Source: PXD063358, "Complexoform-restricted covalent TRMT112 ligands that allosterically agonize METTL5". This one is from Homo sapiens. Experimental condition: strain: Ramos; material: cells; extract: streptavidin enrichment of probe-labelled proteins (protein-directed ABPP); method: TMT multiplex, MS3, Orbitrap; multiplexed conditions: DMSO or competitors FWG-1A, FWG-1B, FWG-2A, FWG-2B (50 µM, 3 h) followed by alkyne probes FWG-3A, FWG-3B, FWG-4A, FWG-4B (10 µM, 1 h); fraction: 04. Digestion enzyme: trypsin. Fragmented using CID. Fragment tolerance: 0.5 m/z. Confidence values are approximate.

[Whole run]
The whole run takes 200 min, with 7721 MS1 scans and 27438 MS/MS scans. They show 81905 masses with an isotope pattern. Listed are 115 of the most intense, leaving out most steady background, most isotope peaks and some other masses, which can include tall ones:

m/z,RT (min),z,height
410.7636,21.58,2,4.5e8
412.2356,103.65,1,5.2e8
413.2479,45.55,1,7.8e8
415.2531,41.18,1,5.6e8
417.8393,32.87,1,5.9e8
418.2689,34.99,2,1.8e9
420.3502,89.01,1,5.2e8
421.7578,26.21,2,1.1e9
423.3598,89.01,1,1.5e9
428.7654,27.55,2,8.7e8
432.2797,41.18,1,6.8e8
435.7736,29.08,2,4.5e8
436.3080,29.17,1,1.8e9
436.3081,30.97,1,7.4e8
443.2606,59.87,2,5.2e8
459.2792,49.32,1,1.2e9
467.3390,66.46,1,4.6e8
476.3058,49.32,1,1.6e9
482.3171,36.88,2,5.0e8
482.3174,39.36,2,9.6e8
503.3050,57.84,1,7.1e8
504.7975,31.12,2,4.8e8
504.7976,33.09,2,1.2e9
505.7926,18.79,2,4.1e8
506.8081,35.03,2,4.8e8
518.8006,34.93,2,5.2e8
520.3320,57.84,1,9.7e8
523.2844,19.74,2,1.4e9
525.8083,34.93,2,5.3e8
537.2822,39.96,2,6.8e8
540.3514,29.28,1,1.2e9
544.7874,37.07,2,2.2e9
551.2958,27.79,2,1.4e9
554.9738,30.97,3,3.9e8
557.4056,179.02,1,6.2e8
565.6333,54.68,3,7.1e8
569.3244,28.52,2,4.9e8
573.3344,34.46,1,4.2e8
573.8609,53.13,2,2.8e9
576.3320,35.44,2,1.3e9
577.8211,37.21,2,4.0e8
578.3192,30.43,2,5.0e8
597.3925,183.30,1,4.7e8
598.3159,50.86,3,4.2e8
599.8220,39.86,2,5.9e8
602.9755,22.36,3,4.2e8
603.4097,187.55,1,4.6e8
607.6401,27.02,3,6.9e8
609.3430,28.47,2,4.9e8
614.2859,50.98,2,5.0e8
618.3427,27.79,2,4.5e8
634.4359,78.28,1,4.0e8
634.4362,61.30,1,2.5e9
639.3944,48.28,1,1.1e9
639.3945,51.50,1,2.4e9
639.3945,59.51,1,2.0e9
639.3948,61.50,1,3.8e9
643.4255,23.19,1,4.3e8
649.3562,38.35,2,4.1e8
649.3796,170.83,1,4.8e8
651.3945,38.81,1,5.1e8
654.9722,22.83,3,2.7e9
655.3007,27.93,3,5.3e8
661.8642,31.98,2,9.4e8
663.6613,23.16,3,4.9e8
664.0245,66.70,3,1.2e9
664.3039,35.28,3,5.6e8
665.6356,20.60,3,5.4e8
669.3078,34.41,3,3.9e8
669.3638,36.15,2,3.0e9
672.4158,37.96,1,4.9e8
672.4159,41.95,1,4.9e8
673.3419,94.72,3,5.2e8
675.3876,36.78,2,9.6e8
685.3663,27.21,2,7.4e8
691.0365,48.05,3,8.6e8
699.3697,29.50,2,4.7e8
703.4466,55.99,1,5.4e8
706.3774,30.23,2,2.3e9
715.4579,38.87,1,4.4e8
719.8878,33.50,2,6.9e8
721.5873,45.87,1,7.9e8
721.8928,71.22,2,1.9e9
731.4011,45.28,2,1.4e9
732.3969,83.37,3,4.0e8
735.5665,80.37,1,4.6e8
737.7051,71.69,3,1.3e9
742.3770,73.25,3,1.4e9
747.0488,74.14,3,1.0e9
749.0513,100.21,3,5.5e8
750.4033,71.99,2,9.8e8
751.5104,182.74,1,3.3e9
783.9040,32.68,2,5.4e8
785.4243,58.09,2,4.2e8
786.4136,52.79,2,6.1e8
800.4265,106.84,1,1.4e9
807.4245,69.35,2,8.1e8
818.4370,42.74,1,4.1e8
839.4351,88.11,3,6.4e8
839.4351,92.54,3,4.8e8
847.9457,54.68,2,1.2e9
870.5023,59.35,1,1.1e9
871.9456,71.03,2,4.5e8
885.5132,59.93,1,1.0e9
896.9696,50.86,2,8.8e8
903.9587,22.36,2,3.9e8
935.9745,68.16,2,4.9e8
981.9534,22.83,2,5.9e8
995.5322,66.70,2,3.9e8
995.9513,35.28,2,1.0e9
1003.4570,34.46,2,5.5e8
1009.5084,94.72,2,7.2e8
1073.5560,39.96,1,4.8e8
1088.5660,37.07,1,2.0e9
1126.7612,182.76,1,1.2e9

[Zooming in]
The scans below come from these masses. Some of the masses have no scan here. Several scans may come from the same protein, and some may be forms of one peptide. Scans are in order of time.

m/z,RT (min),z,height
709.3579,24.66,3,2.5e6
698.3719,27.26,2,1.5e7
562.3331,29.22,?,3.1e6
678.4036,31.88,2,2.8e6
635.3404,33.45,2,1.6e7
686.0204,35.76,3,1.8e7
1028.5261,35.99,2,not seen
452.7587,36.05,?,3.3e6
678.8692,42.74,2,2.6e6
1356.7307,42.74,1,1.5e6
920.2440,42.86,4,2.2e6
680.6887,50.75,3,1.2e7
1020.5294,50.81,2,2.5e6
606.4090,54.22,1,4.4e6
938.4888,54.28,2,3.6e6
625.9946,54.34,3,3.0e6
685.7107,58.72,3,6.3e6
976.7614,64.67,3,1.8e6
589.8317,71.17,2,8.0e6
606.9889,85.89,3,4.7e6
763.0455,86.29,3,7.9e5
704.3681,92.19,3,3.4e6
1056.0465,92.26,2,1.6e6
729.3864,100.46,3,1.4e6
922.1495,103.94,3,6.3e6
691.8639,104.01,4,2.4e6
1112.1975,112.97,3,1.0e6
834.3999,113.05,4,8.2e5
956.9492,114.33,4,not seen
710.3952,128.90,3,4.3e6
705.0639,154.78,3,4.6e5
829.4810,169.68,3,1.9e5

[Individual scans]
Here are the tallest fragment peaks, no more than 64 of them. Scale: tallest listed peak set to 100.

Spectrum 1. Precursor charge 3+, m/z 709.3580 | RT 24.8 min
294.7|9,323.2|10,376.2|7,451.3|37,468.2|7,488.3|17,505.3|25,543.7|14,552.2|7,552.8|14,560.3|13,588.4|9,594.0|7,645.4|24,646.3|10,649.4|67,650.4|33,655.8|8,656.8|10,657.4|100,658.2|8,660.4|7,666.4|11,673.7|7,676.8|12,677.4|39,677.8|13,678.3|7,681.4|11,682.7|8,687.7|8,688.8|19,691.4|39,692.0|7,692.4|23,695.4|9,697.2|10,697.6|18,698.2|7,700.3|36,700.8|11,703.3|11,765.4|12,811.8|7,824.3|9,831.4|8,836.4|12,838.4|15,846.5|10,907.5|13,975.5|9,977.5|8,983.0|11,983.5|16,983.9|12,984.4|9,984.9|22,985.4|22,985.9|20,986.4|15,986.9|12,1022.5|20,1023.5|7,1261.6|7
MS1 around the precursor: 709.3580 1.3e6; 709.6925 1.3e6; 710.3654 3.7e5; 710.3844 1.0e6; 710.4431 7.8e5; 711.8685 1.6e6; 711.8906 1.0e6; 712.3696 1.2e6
Interpreted peaks: {"y2^2+": 294.7, "y3^2+": 323.2, "b1": 376.2, "y1": 451.3, "y7^2+": 488.3, "b2": 505.3, "y8^2+": 552.8, "y2": 588.4, "y3": 645.4, "y3 13C": 646.3, "b11^2+": 676.8, "y11^2+": 681.4, "b4": 765.4, "y13^2+": 811.8, "y5": 831.4, "b5": 836.4, "b14^2+": 838.4, "b6": 907.5, "y7": 975.5, "b7": 1022.5, "b7 13C": 1023.5}
Ranking: {"[TMTpro]-AEPYAADEGSGEGHK[TMTpro]": "almost certain, 99%"}
From: Ubiquitin carboxyl-terminal hydrolase 47 (USP47, Q96K76)

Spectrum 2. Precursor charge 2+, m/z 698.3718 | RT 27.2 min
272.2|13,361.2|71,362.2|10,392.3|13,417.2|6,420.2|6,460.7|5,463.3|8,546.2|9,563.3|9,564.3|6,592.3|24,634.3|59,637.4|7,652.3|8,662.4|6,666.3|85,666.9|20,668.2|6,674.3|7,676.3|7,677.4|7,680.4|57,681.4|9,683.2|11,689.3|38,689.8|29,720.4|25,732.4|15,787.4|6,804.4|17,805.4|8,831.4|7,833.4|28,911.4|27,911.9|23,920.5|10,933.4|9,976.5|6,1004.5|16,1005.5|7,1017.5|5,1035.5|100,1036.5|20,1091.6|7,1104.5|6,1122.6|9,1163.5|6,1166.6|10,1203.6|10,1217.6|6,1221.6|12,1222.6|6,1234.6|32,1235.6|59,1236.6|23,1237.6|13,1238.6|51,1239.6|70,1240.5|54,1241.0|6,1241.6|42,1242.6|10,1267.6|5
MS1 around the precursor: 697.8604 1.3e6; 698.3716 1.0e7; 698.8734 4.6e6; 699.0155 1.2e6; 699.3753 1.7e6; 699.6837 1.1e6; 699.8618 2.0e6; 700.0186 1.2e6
Interpreted peaks: {"y3": 361.2, "y3 13C": 362.2, "b1": 392.3, "b2": 463.3, "y5-NH3": 546.2, "y5": 563.3, "b3": 592.3, "y6": 676.3, "precursor-H2O^2+": 689.3, "b4": 720.4, "y7-NH3": 787.4, "y7": 804.4, "b5": 833.4, "b6": 920.5, "y8": 933.4, "y9": 1004.5, "y9 13C": 1005.5, "b7-H2O": 1017.5, "b7": 1035.5, "b7 13C": 1036.5, "b8-H2O": 1104.5, "b8": 1122.6, "b9-H2O": 1203.6, "b9": 1221.6, "b9 13C": 1222.6}
Ranking: {"[TMTpro]-SAEQISDSVR": "almost certain, 99%"}
From: Protein SCO2 homolog, mitochondrial (SCO2, O43819)

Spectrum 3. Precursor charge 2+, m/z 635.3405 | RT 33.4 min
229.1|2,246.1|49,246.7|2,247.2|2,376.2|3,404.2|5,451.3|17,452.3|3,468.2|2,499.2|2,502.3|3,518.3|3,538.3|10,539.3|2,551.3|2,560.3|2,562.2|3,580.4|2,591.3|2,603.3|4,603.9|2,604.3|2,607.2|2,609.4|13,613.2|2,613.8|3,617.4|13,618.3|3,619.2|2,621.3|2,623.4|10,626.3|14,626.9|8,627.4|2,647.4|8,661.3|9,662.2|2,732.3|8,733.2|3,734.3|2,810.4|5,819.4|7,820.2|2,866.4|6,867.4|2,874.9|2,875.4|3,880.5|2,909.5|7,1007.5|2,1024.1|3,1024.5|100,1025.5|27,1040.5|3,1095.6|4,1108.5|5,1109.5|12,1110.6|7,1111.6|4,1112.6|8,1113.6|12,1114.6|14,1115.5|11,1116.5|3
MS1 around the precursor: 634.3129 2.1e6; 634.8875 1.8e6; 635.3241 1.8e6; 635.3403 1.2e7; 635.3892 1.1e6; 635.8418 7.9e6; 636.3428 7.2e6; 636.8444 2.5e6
Interpreted peaks: {"y2-NH3": 229.1, "y2": 246.1, "a1": 376.2, "b1": 404.2, "b2": 518.3, "y5": 623.4, "precursor-H2O^2+": 626.3, "b3": 647.4, "b4": 810.4, "y7": 866.4, "y7 13C": 867.4, "b5": 909.5, "b6-NH3": 1007.5, "b6": 1024.5, "b6 13C": 1025.5, "b7": 1095.6}
Ranking: {"[TMTpro]-VNEYVDAR": "almost certain, 99%"}
From: E3 ubiquitin-protein ligase UHRF1 (UHRF1, Q96T88)

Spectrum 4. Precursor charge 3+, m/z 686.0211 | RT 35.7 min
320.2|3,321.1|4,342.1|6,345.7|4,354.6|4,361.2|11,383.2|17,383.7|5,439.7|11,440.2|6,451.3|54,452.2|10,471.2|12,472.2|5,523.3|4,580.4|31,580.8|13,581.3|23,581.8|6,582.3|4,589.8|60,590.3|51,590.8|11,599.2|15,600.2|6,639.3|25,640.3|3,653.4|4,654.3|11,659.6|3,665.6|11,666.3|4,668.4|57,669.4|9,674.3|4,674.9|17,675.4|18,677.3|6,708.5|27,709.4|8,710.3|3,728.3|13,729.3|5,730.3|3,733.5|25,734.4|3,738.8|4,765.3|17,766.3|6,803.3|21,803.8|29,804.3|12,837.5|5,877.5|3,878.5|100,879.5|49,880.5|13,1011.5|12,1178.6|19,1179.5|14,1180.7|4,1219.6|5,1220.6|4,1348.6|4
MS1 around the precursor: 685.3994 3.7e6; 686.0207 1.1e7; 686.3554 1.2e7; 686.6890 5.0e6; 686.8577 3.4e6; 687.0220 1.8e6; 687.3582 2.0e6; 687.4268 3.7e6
Interpreted peaks: {"b6^2+": 439.7, "y1": 451.3, "y1 13C": 452.2, "b2": 523.3, "y2 or b3": 580.4, "y7-H2O^2+": 580.8, "y7^2+": 589.8, "y9^2+ or b10^2+": 674.9, "y3": 708.5, "y3 13C": 709.4, "b5": 765.3, "b5 13C": 766.3, "b12^2+": 803.8, "y4": 837.5, "b6": 878.5, "b6 13C": 879.5, "y7": 1178.6, "y7 13C": 1179.5, "b9": 1219.6, "b9 13C": 1220.6}
Ranking: {"[TMTpro]-AM[Oxidation]GQGLPDEEQEK[TMTpro]": "almost certain, 98%"}
From: Ribosomal biogenesis protein LAS1L (LAS1L, Q9Y4W2)

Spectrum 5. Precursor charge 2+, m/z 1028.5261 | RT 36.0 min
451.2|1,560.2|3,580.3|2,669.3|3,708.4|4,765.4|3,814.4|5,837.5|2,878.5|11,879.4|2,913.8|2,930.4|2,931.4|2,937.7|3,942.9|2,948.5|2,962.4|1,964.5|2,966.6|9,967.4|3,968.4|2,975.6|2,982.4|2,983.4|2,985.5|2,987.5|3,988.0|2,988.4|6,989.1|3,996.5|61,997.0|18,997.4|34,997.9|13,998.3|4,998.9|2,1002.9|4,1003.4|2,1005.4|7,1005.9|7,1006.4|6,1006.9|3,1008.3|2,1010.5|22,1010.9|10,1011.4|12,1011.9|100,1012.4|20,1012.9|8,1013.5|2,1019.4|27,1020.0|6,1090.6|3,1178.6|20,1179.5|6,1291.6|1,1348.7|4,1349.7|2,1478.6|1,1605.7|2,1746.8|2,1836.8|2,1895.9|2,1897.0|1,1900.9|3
Same neutral mass as scan 4, at another charge and at about the same time. Shared peaks include that scan's b5, b6, y4 and y7.
Interpreted peaks: {"b5": 765.4, "y4": 837.5, "b6": 878.5, "b6 13C": 879.4, "y5": 966.6, "b7": 975.6, "precursor-H2O^2+": 1019.4, "b8": 1090.6, "y7": 1178.6, "y7 13C": 1179.5, "b12": 1605.7}
Ranking: {"[TMTpro]-AM[Oxidation]GQGLPDEEQEK[TMTpro]": "highly likely, 90%"}
From: Ribosomal biogenesis protein LAS1L (LAS1L, Q9Y4W2)

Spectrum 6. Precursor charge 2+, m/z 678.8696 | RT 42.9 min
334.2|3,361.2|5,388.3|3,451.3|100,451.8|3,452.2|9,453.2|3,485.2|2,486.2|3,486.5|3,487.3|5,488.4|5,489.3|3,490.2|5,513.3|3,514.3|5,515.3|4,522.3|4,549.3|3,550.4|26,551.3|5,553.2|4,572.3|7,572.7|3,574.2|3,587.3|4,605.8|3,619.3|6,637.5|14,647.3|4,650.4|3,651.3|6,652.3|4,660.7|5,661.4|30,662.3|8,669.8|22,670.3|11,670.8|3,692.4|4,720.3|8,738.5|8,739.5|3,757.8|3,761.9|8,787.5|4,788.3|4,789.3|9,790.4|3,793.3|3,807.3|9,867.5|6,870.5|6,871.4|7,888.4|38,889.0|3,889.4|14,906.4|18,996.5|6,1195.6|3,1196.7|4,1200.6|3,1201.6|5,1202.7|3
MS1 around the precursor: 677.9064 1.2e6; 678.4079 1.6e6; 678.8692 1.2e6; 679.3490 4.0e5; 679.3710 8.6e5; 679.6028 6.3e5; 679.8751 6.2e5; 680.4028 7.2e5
Interpreted peaks: {"b3": 361.2, "y1": 451.3, "b4": 490.2, "y2": 550.4, "y2 13C": 551.3, "y7^2+": 572.3, "b5": 619.3, "y3": 637.5, "precursor-H2O^2+": 669.8, "b6": 720.3, "y4": 738.5, "y4 13C": 739.5, "b7-H2O": 789.3, "b7": 807.3, "y5": 867.5, "b8-H2O": 888.4, "b8": 906.4, "y6": 996.5}
Ranking: {"NVFEETSVK[TMTpro]": "almost certain, 99%"}
From: Epidermal growth factor receptor substrate 15 (EPS15, P42566)

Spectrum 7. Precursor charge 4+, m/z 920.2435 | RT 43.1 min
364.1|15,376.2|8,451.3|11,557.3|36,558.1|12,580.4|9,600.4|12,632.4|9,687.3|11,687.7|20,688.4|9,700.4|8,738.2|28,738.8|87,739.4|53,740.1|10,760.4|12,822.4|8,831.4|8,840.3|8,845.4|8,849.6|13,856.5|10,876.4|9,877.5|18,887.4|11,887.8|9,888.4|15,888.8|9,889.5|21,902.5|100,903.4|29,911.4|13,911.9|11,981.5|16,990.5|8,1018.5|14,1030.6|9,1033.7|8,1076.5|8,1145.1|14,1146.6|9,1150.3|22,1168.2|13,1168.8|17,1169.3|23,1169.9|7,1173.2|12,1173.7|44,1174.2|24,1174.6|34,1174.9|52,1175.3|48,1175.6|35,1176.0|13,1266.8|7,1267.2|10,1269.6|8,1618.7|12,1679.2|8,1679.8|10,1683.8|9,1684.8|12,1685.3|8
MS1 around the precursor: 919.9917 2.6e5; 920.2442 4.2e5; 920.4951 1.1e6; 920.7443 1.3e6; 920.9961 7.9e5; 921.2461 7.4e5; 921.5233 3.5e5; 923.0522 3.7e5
Interpreted peaks: {"b1": 376.2, "y1": 451.3, "y2": 580.4, "b3": 632.4, "y6^2+": 700.4, "b4": 760.4, "y15^3+": 887.8, "b5": 889.5, "a6 or b18^3+": 990.5, "b6": 1018.5, "y9^2+": 1030.6, "b19^3+": 1033.7, "y11^2+": 1145.1, "b7": 1146.6, "a8": 1175.6, "y14^2+": 1267.2, "b17^2+": 1269.6, "b12": 1618.7}
Ranking: {"[TMTpro]-AQQQEEQGSVNDVK[TMTpro]EEEK[TMTpro]EEK[TMTpro]": "highly likely, 90%"}
From: Ribosomal biogenesis protein LAS1L (LAS1L, Q9Y4W2)

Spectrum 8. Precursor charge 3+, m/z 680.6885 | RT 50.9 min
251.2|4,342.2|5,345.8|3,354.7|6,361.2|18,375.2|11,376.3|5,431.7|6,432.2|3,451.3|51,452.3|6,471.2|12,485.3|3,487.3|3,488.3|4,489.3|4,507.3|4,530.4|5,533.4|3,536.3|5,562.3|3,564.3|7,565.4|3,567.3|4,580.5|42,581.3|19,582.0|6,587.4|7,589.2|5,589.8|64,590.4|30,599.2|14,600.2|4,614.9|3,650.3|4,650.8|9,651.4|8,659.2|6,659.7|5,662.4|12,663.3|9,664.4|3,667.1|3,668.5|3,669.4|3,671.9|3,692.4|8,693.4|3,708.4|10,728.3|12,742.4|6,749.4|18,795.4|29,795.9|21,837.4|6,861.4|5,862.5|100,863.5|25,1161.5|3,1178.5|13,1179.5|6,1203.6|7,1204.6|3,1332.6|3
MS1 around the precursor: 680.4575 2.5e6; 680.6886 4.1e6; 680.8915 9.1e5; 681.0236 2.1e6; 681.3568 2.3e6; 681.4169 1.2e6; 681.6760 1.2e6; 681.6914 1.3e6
Relative to scan 5, this peptide measures about 15.99 Da lighter. Shared peaks include that scan's y4 and y7. Shifted by that mass: scan 5's b5 to 749.4, b6 to 862.5.
Interpreted peaks: {"y3^2+": 354.7, "b5^2+": 375.2, "b6^2+": 431.7, "y1": 451.3, "y1 13C": 452.3, "b7-H2O^2+": 471.2, "b2": 507.3, "a3": 536.3, "y2-H2O": 562.3, "b3": 564.3, "b3 13C": 565.4, "y2": 580.5, "y2 13C": 581.3, "y7^2+": 589.8, "b4": 692.4, "b4 13C": 693.4, "y3": 708.4, "b5": 749.4, "b12^2+": 795.4, "y4": 837.4, "b6": 862.5, "b6 13C": 863.5, "y7": 1178.5, "y7 13C": 1179.5, "b9": 1203.6, "b9 13C": 1204.6, "b10": 1332.6}
Ranking: {"[TMTpro]-AMGQGLPDEEQEK[TMTpro]": "almost certain, 99%"}
From: Ribosomal biogenesis protein LAS1L (LAS1L, Q9Y4W2)

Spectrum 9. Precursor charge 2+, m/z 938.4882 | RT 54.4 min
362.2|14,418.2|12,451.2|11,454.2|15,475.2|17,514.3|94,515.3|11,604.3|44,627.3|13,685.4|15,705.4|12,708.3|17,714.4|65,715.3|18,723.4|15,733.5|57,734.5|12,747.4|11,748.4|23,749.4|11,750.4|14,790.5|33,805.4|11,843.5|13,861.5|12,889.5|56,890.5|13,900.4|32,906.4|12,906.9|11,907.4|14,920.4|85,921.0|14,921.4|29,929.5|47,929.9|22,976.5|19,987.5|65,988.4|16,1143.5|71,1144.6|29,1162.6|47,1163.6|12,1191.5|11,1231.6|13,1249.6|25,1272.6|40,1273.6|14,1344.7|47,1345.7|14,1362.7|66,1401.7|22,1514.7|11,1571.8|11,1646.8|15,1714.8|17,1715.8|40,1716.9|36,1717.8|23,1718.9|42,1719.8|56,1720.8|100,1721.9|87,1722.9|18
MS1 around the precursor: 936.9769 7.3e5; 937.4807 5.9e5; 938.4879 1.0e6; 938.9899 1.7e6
Interpreted peaks: {"b1": 362.2, "b2": 475.2, "y6": 514.3, "y6 13C": 515.3, "b3": 604.3, "y7": 627.3, "a4": 705.4, "y8": 714.4, "b4": 733.5, "b4 13C": 734.5, "b5": 790.5, "y9": 843.5, "a6": 861.5, "b6": 889.5, "b6 13C": 890.5, "y10": 900.4, "precursor-H2O^2+": 929.5, "b7": 976.5, "y11": 987.5, "y11 13C": 988.4, "y13": 1143.5, "b9": 1162.6, "b9 13C": 1163.6, "b10-H2O": 1231.6, "b10": 1249.6, "y14": 1272.6, "y14 13C": 1273.6, "b11-H2O": 1344.7, "b11-H2O 13C": 1345.7, "b11": 1362.7, "y15": 1401.7, "y16": 1514.7}
Ranking: {"[TMTpro]-GLEEGVSGESLPGAGGR": "almost certain, 99%"}
From: Codanin-1 (CDAN1, Q8IWY9)

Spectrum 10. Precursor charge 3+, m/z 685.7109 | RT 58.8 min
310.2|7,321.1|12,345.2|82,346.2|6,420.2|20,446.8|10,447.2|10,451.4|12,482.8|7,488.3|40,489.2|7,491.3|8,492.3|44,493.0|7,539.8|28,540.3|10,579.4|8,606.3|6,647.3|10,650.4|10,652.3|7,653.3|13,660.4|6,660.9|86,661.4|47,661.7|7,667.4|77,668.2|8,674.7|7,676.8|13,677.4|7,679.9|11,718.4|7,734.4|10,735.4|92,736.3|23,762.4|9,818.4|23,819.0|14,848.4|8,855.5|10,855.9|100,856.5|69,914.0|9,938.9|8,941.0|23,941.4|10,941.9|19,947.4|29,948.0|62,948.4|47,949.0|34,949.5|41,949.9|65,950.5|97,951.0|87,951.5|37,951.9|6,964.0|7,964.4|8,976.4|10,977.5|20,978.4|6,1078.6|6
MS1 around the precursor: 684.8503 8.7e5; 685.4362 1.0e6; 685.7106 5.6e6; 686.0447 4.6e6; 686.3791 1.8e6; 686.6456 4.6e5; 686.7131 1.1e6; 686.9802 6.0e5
Interpreted peaks: {"y3": 345.2, "b1": 420.2, "y5^2+": 446.8, "y7^2+": 539.8, "y9^2+": 660.9, "precursor-H2O^3+": 679.9, "b4": 735.4, "b4 13C": 736.3, "y11^2+": 762.4, "y12^2+": 818.4, "b5": 848.4, "b10^2+": 855.9, "b12^2+": 941.0, "b6": 977.5, "b6 13C": 978.4, "y7": 1078.6}
Ranking: {"[TMTpro]-DISDIEGEK[TMTpro]DGIR": "almost certain, 99%"}
From: Hexokinase-2 (HK2, P52789)

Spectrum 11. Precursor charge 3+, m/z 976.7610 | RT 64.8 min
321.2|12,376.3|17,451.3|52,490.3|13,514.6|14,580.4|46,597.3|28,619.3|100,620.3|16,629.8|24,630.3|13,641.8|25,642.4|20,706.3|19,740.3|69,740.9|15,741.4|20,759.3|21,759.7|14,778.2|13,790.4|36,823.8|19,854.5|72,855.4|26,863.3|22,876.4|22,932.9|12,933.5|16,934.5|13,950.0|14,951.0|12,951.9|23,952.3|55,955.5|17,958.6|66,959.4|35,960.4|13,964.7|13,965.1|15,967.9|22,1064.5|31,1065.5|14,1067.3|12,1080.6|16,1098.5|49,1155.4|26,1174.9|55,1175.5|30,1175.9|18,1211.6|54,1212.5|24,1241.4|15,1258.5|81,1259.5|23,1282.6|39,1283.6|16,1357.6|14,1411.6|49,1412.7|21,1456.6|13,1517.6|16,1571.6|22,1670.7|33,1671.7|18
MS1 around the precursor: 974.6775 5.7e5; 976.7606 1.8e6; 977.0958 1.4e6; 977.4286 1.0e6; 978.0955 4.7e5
Interpreted peaks: {"b1": 376.3, "y1": 451.3, "b2": 490.3, "y2": 580.4, "b3": 619.3, "b3 13C": 620.3, "y7^2+": 629.8, "b9^2+": 641.8, "b10^2+": 706.3, "y3": 740.3, "y9^2+": 759.3, "y10^2+": 823.8, "y4": 854.5, "y4 13C": 855.4, "b5": 876.4, "y12^2+": 932.9, "b7": 1064.5, "b7 13C": 1065.5, "y6-H2O": 1080.6, "y6": 1098.5, "y16^2+": 1155.4, "b17^2+": 1174.9, "b8": 1211.6, "b8 13C": 1212.5, "y7": 1258.5, "y7 13C": 1259.5, "b9": 1282.6, "b9 13C": 1283.6, "y8": 1357.6, "b10": 1411.6, "b10 13C": 1412.7, "y9": 1517.6, "b11": 1571.6, "b12": 1670.7, "b12 13C": 1671.7}
Ranking: {"[TMTpro]-ANEPC[Carbamidomethyl]TSFAEC[Carbamidomethyl]VC[Carbamidomethyl]DENC[Carbamidomethyl]EK[TMTpro]": "almost certain, 99%"}
From: Nuclear receptor coactivator 4 (NCOA4, Q13772)

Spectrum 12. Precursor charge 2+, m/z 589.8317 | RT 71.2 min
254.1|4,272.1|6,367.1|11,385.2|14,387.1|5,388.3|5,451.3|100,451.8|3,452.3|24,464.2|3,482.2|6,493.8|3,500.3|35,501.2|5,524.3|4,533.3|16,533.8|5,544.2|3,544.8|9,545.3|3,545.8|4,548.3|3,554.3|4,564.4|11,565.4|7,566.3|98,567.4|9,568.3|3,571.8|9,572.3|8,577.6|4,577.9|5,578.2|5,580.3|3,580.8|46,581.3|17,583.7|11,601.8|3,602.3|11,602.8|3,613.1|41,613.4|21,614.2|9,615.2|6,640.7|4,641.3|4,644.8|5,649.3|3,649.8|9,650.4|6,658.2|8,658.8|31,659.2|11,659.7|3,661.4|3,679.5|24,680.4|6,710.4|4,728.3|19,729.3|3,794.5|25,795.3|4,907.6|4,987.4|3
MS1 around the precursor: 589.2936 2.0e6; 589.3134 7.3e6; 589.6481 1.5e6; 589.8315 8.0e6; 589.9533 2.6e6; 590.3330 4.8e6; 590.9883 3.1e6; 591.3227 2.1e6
Interpreted peaks: {"b3-H2O": 254.1, "b3": 272.1, "b4-H2O": 367.1, "b4": 385.2, "y1": 451.3, "b5-H2O": 482.2, "b5": 500.3, "b5 13C": 501.2, "y7^2+": 533.3, "y2-H2O": 548.3, "y2": 566.3, "y2 13C": 567.4, "precursor-H2O^2+": 580.8, "b6": 613.4, "y3-H2O": 661.4, "y3": 679.5, "y3 13C": 680.4, "b7-H2O": 710.4, "b7": 728.3, "b7 13C": 729.3, "y4": 794.5, "y4 13C": 795.3, "y5": 907.6}
Ranking: {"[Acetyl]-AGTLDLDK[TMTpro]": "almost certain, 99%"}
From: RAS guanyl-releasing protein 2 (RASGRP2, Q7LDG7)

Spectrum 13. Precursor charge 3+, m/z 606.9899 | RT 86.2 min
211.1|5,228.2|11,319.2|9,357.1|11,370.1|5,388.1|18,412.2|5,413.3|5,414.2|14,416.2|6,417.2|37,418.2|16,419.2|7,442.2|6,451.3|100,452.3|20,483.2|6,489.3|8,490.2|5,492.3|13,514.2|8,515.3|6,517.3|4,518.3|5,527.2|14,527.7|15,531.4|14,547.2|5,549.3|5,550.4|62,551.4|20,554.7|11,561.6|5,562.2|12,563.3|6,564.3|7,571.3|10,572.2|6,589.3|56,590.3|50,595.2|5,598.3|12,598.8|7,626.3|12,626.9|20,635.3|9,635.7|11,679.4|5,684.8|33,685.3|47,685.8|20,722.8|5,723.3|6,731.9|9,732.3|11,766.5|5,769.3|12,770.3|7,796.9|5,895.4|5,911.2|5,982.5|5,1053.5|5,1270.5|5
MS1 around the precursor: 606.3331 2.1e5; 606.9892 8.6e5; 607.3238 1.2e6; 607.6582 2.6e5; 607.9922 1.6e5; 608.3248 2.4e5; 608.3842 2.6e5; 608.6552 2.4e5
Interpreted peaks: {"y1": 451.3, "y1 13C": 452.3, "y2-NH3": 549.3, "y9-NH3^2+ or y9-H2O^2+": 626.3, "y9^2+": 635.3, "b10^2+": 685.3}
Ranking: {"[TMTpro]-MDLSGGM[Oxidation]LQDK[TMTpro]": "about even, 60%"}
From: Trinucleotide repeat-containing gene 6A protein (TNRC6A, Q8NDV7), if the peptide is right

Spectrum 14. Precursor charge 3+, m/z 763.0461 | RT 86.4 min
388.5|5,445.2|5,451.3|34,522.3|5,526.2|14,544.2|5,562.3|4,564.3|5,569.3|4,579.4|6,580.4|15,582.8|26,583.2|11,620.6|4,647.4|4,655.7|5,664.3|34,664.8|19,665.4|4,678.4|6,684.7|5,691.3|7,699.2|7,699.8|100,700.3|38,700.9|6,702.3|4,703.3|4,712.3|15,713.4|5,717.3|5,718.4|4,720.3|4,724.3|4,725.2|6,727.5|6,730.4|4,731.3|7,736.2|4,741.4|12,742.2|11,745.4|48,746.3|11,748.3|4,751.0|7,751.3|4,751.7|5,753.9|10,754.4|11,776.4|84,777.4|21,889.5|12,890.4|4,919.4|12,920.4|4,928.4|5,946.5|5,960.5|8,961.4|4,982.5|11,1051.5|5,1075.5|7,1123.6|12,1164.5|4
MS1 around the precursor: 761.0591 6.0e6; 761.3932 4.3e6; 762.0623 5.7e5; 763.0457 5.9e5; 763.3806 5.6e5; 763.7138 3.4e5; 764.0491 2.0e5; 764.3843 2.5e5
Interpreted peaks: {"y9^2+": 562.3, "b8^2+": 664.3, "b9^2+": 699.8, "y6": 776.4, "y6 13C": 777.4, "y7": 889.5, "y7 13C": 890.4, "y8": 960.5, "y8 13C": 961.4, "b6": 1051.5, "y9": 1123.6, "b7": 1164.5}
Ranking: {"[TMTpro]-VEM[Oxidation]ENQIYAIPEDIM[Oxidation]R": "highly likely, 90%"}
From: Hexokinase-2 (HK2, P52789)

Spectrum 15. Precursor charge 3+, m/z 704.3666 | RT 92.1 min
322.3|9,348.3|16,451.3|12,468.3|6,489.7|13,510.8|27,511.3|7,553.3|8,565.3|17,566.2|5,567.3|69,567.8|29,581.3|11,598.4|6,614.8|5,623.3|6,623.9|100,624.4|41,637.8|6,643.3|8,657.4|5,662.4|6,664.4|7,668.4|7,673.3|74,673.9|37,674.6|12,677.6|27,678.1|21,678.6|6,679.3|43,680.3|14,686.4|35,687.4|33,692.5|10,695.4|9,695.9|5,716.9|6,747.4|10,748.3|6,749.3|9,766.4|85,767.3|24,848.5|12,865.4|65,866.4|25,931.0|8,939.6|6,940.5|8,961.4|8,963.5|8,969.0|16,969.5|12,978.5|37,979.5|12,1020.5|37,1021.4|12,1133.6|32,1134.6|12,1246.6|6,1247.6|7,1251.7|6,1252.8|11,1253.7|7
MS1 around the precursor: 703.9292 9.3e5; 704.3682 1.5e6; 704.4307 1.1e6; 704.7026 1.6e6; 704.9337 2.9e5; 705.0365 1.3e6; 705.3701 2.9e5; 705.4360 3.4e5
Interpreted peaks: {"y2": 322.3, "y8^2+": 489.7, "b7^2+": 510.8, "y4": 565.3, "y4 13C": 566.2, "b8^2+": 567.3, "b9^2+": 623.9, "y5-NH3": 662.4, "b10-H2O^2+": 664.4, "b10^2+": 673.3, "y5": 679.3, "y5 13C": 680.3, "b11^2+": 716.9, "b4 or y13^2+": 747.4, "y6-NH3": 749.3, "y6": 766.4, "y6 13C": 767.3, "b5": 848.5, "y7": 865.4, "y7 13C": 866.4, "b6": 963.5, "b15^2+": 969.0, "y8": 978.5, "y8 13C": 979.5, "b7": 1020.5, "b7 13C": 1021.4, "b8": 1133.6, "b8 13C": 1134.6}
Ranking: {"[TMTpro]-LAEETDGIIVSNDQFR": "almost certain, 99%"}
From: Protein KHNYN (KHNYN, O15037)

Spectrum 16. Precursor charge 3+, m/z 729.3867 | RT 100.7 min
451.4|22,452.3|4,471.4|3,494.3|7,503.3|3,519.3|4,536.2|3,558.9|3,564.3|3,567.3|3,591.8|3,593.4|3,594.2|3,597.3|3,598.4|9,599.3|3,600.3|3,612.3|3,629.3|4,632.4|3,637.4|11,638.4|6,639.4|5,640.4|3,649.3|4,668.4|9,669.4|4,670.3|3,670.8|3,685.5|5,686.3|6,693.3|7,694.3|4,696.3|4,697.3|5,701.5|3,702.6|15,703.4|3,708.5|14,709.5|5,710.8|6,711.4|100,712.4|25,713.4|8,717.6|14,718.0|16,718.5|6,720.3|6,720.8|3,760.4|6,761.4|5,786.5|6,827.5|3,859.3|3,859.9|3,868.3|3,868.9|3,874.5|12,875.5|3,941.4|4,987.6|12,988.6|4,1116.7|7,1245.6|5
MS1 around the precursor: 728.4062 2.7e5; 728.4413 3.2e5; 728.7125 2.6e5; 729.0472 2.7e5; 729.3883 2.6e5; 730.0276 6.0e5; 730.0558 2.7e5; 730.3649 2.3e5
Interpreted peaks: {"y1": 451.4, "y1 13C": 452.3, "b6^2+": 494.3, "b2": 503.3, "b7^2+": 558.9, "y2": 598.4, "y2 13C": 599.3, "y7^2+": 600.3, "b3": 632.4, "y3-NH3": 696.3, "y4": 827.5, "b5": 874.5, "b5 13C": 875.5, "y5": 941.4, "b6": 987.6, "b6 13C": 988.6, "b7": 1116.7, "b8": 1245.6}
Ranking: {"[TMTpro]-VVEELIEENNDM[Oxidation]K[TMTpro]": "almost certain, 99%"}
From: Centrosomal protein of 152 kDa (CEP152, O94986)

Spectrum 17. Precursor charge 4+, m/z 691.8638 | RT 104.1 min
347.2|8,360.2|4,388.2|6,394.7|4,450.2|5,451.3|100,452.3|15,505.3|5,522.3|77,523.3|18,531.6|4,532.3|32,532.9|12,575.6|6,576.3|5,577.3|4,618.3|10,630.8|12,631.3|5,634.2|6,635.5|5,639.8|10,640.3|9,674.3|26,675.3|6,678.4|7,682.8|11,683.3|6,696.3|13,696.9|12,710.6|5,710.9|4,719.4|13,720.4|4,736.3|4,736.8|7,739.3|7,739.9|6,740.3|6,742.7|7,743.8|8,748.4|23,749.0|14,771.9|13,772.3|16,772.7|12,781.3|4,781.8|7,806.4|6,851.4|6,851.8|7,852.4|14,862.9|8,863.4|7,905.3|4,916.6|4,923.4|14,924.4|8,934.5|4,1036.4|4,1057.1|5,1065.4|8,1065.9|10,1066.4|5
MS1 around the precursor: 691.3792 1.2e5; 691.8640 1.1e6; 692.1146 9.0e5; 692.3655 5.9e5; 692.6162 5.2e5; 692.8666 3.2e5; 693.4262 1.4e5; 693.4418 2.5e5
Interpreted peaks: {"y1": 451.3, "y1 13C": 452.3, "y2": 522.3, "y2 13C": 523.3, "b7^2+": 532.3, "b3": 618.3, "b9-H2O^2+": 630.8, "y3": 635.5, "b9^2+": 639.8, "b10^2+": 696.3, "b4": 719.4, "b4 13C": 720.4, "b5": 806.4, "y12^2+": 851.4, "b6": 934.5}
Ranking: {"[TMTpro]-AELTSQESQISTYEEELAK[TMTpro]": "almost certain, 99%"}
From: Epidermal growth factor receptor substrate 15 (EPS15, P42566)

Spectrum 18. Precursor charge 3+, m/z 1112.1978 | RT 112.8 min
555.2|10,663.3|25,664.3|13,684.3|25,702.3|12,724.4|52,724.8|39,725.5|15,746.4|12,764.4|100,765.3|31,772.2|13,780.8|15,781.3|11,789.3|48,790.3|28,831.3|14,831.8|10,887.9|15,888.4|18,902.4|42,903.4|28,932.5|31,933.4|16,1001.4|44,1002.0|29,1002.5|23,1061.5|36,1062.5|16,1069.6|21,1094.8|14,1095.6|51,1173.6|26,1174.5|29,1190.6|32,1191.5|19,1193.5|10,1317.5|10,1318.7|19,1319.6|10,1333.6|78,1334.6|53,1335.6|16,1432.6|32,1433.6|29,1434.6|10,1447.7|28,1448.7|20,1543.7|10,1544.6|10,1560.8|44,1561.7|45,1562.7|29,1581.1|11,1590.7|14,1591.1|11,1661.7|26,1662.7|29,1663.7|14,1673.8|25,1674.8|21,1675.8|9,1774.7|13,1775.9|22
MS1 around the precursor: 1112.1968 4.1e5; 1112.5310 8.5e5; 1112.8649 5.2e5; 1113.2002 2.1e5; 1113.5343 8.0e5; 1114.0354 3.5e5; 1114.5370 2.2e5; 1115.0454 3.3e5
Interpreted peaks: {"b4": 663.3, "b4 13C": 664.3, "y5-H2O": 684.3, "y5": 702.3, "b11^2+": 724.4, "b5-H2O": 746.4, "b5": 764.4, "b5 13C": 765.3, "y13^2+": 780.8, "y6": 789.3, "y6 13C": 790.3, "y14^2+": 831.3, "y15^2+ or b14^2+": 887.9, "y7": 902.4, "y7 13C": 903.4, "b7": 932.5, "b7 13C": 933.4, "y8": 1001.4, "b16^2+": 1002.0, "b8": 1061.5, "b8 13C": 1062.5, "y10": 1173.6, "b9": 1190.6, "b9 13C": 1191.5, "b10": 1318.7, "b10 13C": 1319.6, "y11": 1333.6, "y11 13C": 1334.6, "y12": 1432.6, "y12 13C": 1433.6, "b11": 1447.7, "b11 13C": 1448.7, "y13-NH3 or b12-NH3": 1543.7, "b12 or y13": 1560.8, "b26^2+": 1581.1, "y14": 1661.7, "y14 13C": 1662.7, "b13": 1673.8, "b13 13C": 1674.8, "y15": 1774.7}
Ranking: {"[TMTpro]-ASAETPAEEQELLTQVC[Carbamidomethyl]GDVLSTC[Carbamidomethyl]EHR": "almost certain, 99%"}
From: Condensin-2 complex subunit D3 (NCAPD3, P42695)

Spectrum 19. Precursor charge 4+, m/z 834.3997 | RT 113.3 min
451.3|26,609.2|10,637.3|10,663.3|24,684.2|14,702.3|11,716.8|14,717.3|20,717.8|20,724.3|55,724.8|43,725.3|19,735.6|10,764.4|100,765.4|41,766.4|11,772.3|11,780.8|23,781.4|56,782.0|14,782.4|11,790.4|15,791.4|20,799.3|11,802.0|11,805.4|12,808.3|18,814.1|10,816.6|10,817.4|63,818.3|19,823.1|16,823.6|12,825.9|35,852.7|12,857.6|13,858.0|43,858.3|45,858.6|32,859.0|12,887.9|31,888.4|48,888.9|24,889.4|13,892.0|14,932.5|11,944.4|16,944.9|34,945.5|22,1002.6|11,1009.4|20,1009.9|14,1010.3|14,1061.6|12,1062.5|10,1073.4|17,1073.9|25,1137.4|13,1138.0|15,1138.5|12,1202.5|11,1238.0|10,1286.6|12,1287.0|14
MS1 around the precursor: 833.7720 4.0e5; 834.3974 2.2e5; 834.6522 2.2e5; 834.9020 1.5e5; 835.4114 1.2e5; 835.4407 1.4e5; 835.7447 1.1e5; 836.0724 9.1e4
Same neutral mass as scan 18, at another charge. The peaks in common include that scan's b4, b5, b7, b8 and y5.
Interpreted peaks: {"b4": 663.3, "y5": 702.3, "y12^2+": 716.8, "b5": 764.4, "b5 13C": 765.4, "y20^3+": 802.0, "y22^3+": 858.0, "y15^2+ or b14^2+": 887.9, "b7": 932.5, "y16^2+": 944.9, "b8": 1061.6, "b8 13C": 1062.5, "y19^2+": 1137.4}
Ranking: {"[TMTpro]-ASAETPAEEQELLTQVC[Carbamidomethyl]GDVLSTC[Carbamidomethyl]EHR": "almost certain, 99%"}
From: Condensin-2 complex subunit D3 (NCAPD3, P42695)

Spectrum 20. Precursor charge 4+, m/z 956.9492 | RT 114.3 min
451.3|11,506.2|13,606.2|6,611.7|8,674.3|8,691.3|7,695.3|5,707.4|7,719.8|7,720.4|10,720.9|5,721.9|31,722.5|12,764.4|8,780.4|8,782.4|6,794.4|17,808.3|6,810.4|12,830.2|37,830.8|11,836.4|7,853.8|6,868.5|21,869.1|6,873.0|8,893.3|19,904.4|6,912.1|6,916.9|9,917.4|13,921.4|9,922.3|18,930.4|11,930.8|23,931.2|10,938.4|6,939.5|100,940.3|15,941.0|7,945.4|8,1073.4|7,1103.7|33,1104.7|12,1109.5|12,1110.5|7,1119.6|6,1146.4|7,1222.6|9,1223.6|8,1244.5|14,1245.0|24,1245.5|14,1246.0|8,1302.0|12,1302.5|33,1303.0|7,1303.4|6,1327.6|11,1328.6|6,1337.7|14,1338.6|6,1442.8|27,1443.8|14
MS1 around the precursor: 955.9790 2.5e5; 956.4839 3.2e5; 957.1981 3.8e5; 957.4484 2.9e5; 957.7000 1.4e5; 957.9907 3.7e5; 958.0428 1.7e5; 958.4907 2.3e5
Interpreted peaks: {"b3": 606.2, "y7-H2O": 695.3, "b4": 707.4, "y13^2+": 719.8, "b5": 764.4, "y22^3+": 830.2, "y23^3+": 868.5, "b6": 893.3, "b8": 1109.5, "b8 13C": 1110.5, "y20^2+": 1146.4, "b9": 1222.6, "b9 13C": 1223.6, "y22^2+": 1245.0, "y23^2+": 1302.5, "b10": 1337.7, "b10 13C": 1338.6}
Ranking: {"[TMTpro]-SVDTGETDIDPVM[Oxidation]DDDDVFPPYVLRPDDGGPR": "highly likely, 90%"}
From: Endoribonuclease Dicer (DICER1, Q9UPY3)

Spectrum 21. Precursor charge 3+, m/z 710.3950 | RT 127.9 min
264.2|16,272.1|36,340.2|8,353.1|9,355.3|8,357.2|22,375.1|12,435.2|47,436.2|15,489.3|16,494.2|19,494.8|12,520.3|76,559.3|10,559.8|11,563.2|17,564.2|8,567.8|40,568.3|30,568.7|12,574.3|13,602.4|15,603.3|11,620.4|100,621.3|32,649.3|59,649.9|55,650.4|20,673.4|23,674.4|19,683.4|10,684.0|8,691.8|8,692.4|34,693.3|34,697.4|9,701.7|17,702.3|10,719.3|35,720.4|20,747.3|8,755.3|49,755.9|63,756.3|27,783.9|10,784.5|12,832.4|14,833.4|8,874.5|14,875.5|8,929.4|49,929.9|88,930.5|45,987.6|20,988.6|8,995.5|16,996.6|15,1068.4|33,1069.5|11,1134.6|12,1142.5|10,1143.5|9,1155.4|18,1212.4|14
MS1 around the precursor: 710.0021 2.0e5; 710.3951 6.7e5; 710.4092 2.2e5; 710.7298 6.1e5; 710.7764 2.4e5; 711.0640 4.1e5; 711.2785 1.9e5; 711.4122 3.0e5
Interpreted peaks: {"y2": 272.1, "y3": 435.2, "y3 13C": 436.2, "b2": 489.3, "y4": 563.2, "y4 13C": 564.2, "b8^2+": 567.8, "a3": 574.3, "b3": 602.4, "y5": 620.4, "y5 13C": 621.3, "b9^2+": 649.3, "b4": 673.4, "y6": 719.3, "y6 13C": 720.4, "b11^2+": 755.9, "b12^2+": 783.9, "y7": 832.4, "y7 13C": 833.4, "b6": 874.5, "b6 13C": 875.5, "b14^2+": 929.9, "b7": 987.6, "b7 13C": 988.6, "y8": 995.5, "b8": 1134.6, "y9": 1142.5, "y9 13C": 1143.5}
Ranking: {"[TMTpro]-AIIASNIM[Oxidation]YIVGQYPR": "almost certain, 99%"}
From: Exportin-1 (XPO1, O14980)

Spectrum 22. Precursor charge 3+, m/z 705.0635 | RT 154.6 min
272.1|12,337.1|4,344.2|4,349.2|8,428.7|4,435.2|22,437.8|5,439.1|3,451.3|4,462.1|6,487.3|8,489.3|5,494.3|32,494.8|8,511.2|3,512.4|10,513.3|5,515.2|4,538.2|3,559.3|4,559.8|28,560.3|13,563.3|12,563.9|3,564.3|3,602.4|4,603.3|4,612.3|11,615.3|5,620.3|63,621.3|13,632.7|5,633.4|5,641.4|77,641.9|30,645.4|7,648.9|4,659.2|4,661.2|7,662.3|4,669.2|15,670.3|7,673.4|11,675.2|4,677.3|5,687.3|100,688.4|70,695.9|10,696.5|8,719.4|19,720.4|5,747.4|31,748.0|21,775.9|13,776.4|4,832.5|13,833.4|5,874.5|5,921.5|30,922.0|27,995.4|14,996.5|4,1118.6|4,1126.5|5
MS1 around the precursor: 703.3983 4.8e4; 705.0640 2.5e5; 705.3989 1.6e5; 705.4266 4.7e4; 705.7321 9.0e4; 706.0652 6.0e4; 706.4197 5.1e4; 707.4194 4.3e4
Relative to scan 21, the neutral mass is about 15.99 Da lighter. Recurring here: that scan's b6, y2, y3, y4, y5, y6, y7 and y8. Moved by the same mass, divided by the ion's charge: that scan's b8 to 1118.6, b8^2+ to 559.8, b9^2+ to 641.4, b11^2+ to 747.4, b12^2+ to 775.9.
Interpreted peaks: {"y2": 272.1, "y3": 435.2, "b7^2+": 494.3, "b8^2+": 559.8, "y4": 563.3, "y9^2+": 563.9, "b3": 602.4, "y5": 620.3, "y5 13C": 621.3, "b9^2+": 641.4, "b4": 673.4, "y11^2+": 677.3, "y6": 719.4, "y6 13C": 720.4, "b11^2+": 747.4, "b12^2+": 775.9, "y7": 832.5, "y7 13C": 833.4, "b6": 874.5, "b14^2+": 921.5, "y8": 995.4, "y8 13C": 996.5, "b8": 1118.6, "y9": 1126.5}
Ranking: {"[TMTpro]-AIIASNIMYIVGQYPR": "almost certain, 99%"}
From: Exportin-1 (XPO1, O14980)

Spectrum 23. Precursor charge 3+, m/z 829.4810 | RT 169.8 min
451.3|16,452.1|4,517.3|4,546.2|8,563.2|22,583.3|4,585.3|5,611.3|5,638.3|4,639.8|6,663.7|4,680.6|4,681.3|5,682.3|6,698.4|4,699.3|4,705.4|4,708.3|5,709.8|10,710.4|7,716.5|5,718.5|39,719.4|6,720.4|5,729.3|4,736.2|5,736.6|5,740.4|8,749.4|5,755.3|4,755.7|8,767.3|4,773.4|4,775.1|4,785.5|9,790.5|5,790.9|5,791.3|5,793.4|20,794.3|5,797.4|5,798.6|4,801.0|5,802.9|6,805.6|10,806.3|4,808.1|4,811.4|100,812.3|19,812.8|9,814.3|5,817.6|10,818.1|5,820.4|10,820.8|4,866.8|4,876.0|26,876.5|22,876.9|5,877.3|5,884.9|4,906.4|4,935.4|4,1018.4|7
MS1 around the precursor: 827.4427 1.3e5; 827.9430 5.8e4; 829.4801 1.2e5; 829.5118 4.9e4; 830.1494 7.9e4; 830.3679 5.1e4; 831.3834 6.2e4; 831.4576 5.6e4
Interpreted peaks: {"y1": 451.3, "y1 13C": 452.1, "y4": 718.5, "y4 13C": 719.4, "y5": 805.6, "b13-H2O^2+": 876.0}
Ranking: {"[TMTpro]-ILPFQYVLC[Carbamidomethyl]AATSPAVK[TMTpro]": "highly likely, 90%"}
From: Alpha-globin transcription factor CP2 (TFCP2, Q12800)

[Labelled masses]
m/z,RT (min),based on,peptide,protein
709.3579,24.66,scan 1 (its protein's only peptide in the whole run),[TMTpro]-AEPYAADEGSGEGHK[TMTpro],USP47 (rests on one peptide)
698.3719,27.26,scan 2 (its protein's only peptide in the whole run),[TMTpro]-SAEQISDSVR,SCO2 (rests on one peptide)
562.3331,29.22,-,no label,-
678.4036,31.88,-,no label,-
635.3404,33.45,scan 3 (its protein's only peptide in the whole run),[TMTpro]-VNEYVDAR,UHRF1 (rests on one peptide)
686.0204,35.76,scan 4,[TMTpro]-AM[Oxidation]GQGLPDEEQEK[TMTpro],LAS1L
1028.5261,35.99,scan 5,[TMTpro]-AM[Oxidation]GQGLPDEEQEK[TMTpro],LAS1L
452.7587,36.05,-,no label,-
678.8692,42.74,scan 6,NVFEETSVK[TMTpro],EPS15
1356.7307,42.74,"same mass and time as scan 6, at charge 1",NVFEETSVK[TMTpro],EPS15
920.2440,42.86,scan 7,[TMTpro]-AQQQEEQGSVNDVK[TMTpro]EEEK[TMTpro]EEK[TMTpro],LAS1L
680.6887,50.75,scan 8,[TMTpro]-AMGQGLPDEEQEK[TMTpro],LAS1L
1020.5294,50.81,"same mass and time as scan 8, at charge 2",[TMTpro]-AMGQGLPDEEQEK[TMTpro],LAS1L
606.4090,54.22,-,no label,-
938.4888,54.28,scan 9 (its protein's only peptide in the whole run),[TMTpro]-GLEEGVSGESLPGAGGR,CDAN1 (rests on one peptide)
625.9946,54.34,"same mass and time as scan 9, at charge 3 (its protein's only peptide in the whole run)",[TMTpro]-GLEEGVSGESLPGAGGR,CDAN1 (rests on one peptide)
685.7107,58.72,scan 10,[TMTpro]-DISDIEGEK[TMTpro]DGIR,HK2
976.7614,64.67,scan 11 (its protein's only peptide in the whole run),[TMTpro]-ANEPC[Carbamidomethyl]TSFAEC[Carbamidomethyl]VC[Carbamidomethyl]DENC[Carbamidomethyl]EK[TMTpro],NCOA4 (rests on one peptide)
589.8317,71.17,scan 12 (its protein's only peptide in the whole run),[Acetyl]-AGTLDLDK[TMTpro],RASGRP2 (rests on one peptide)
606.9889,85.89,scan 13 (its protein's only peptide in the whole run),[TMTpro]-MDLSGGM[Oxidation]LQDK[TMTpro] (uncertain),"TNRC6A, if the peptide is right (rests on one peptide)"
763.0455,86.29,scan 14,[TMTpro]-VEM[Oxidation]ENQIYAIPEDIM[Oxidation]R,HK2
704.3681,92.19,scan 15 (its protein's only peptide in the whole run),[TMTpro]-LAEETDGIIVSNDQFR,KHNYN (rests on one peptide)
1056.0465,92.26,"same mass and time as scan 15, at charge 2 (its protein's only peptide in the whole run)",[TMTpro]-LAEETDGIIVSNDQFR,KHNYN (rests on one peptide)
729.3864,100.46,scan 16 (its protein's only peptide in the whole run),[TMTpro]-VVEELIEENNDM[Oxidation]K[TMTpro],CEP152 (rests on one peptide)
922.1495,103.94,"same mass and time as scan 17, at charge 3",[TMTpro]-AELTSQESQISTYEEELAK[TMTpro],EPS15
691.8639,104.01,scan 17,[TMTpro]-AELTSQESQISTYEEELAK[TMTpro],EPS15
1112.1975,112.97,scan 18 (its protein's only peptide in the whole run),[TMTpro]-ASAETPAEEQELLTQVC[Carbamidomethyl]GDVLSTC[Carbamidomethyl]EHR,NCAPD3 (rests on one peptide)
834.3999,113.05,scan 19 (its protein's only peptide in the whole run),[TMTpro]-ASAETPAEEQELLTQVC[Carbamidomethyl]GDVLSTC[Carbamidomethyl]EHR,NCAPD3 (rests on one peptide)
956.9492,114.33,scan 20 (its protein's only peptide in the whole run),[TMTpro]-SVDTGETDIDPVM[Oxidation]DDDDVFPPYVLRPDDGGPR,DICER1 (rests on one peptide)
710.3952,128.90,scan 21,[TMTpro]-AIIASNIM[Oxidation]YIVGQYPR,XPO1
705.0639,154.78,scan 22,[TMTpro]-AIIASNIMYIVGQYPR,XPO1
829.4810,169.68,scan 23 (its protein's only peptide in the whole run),[TMTpro]-ILPFQYVLC[Carbamidomethyl]AATSPAVK[TMTpro],TFCP2 (rests on one peptide)

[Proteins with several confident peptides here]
- Scans 4, 5, 7 and 8: 2 peptides of Ribosomal biogenesis protein LAS1L (LAS1L, Q9Y4W2). These scans cover residues 487-499 and 552-572 of its 734 residues.
- Scans 6 and 17: 2 peptides of Epidermal growth factor receptor substrate 15 (EPS15, P42566). These scans cover residues 431-449 and 755-763 of its 896 residues.
- Scans 10 and 14: 2 peptides of Hexokinase-2 (HK2, P52789). These scans cover residues 105-120 and 338-350 of its 917 residues.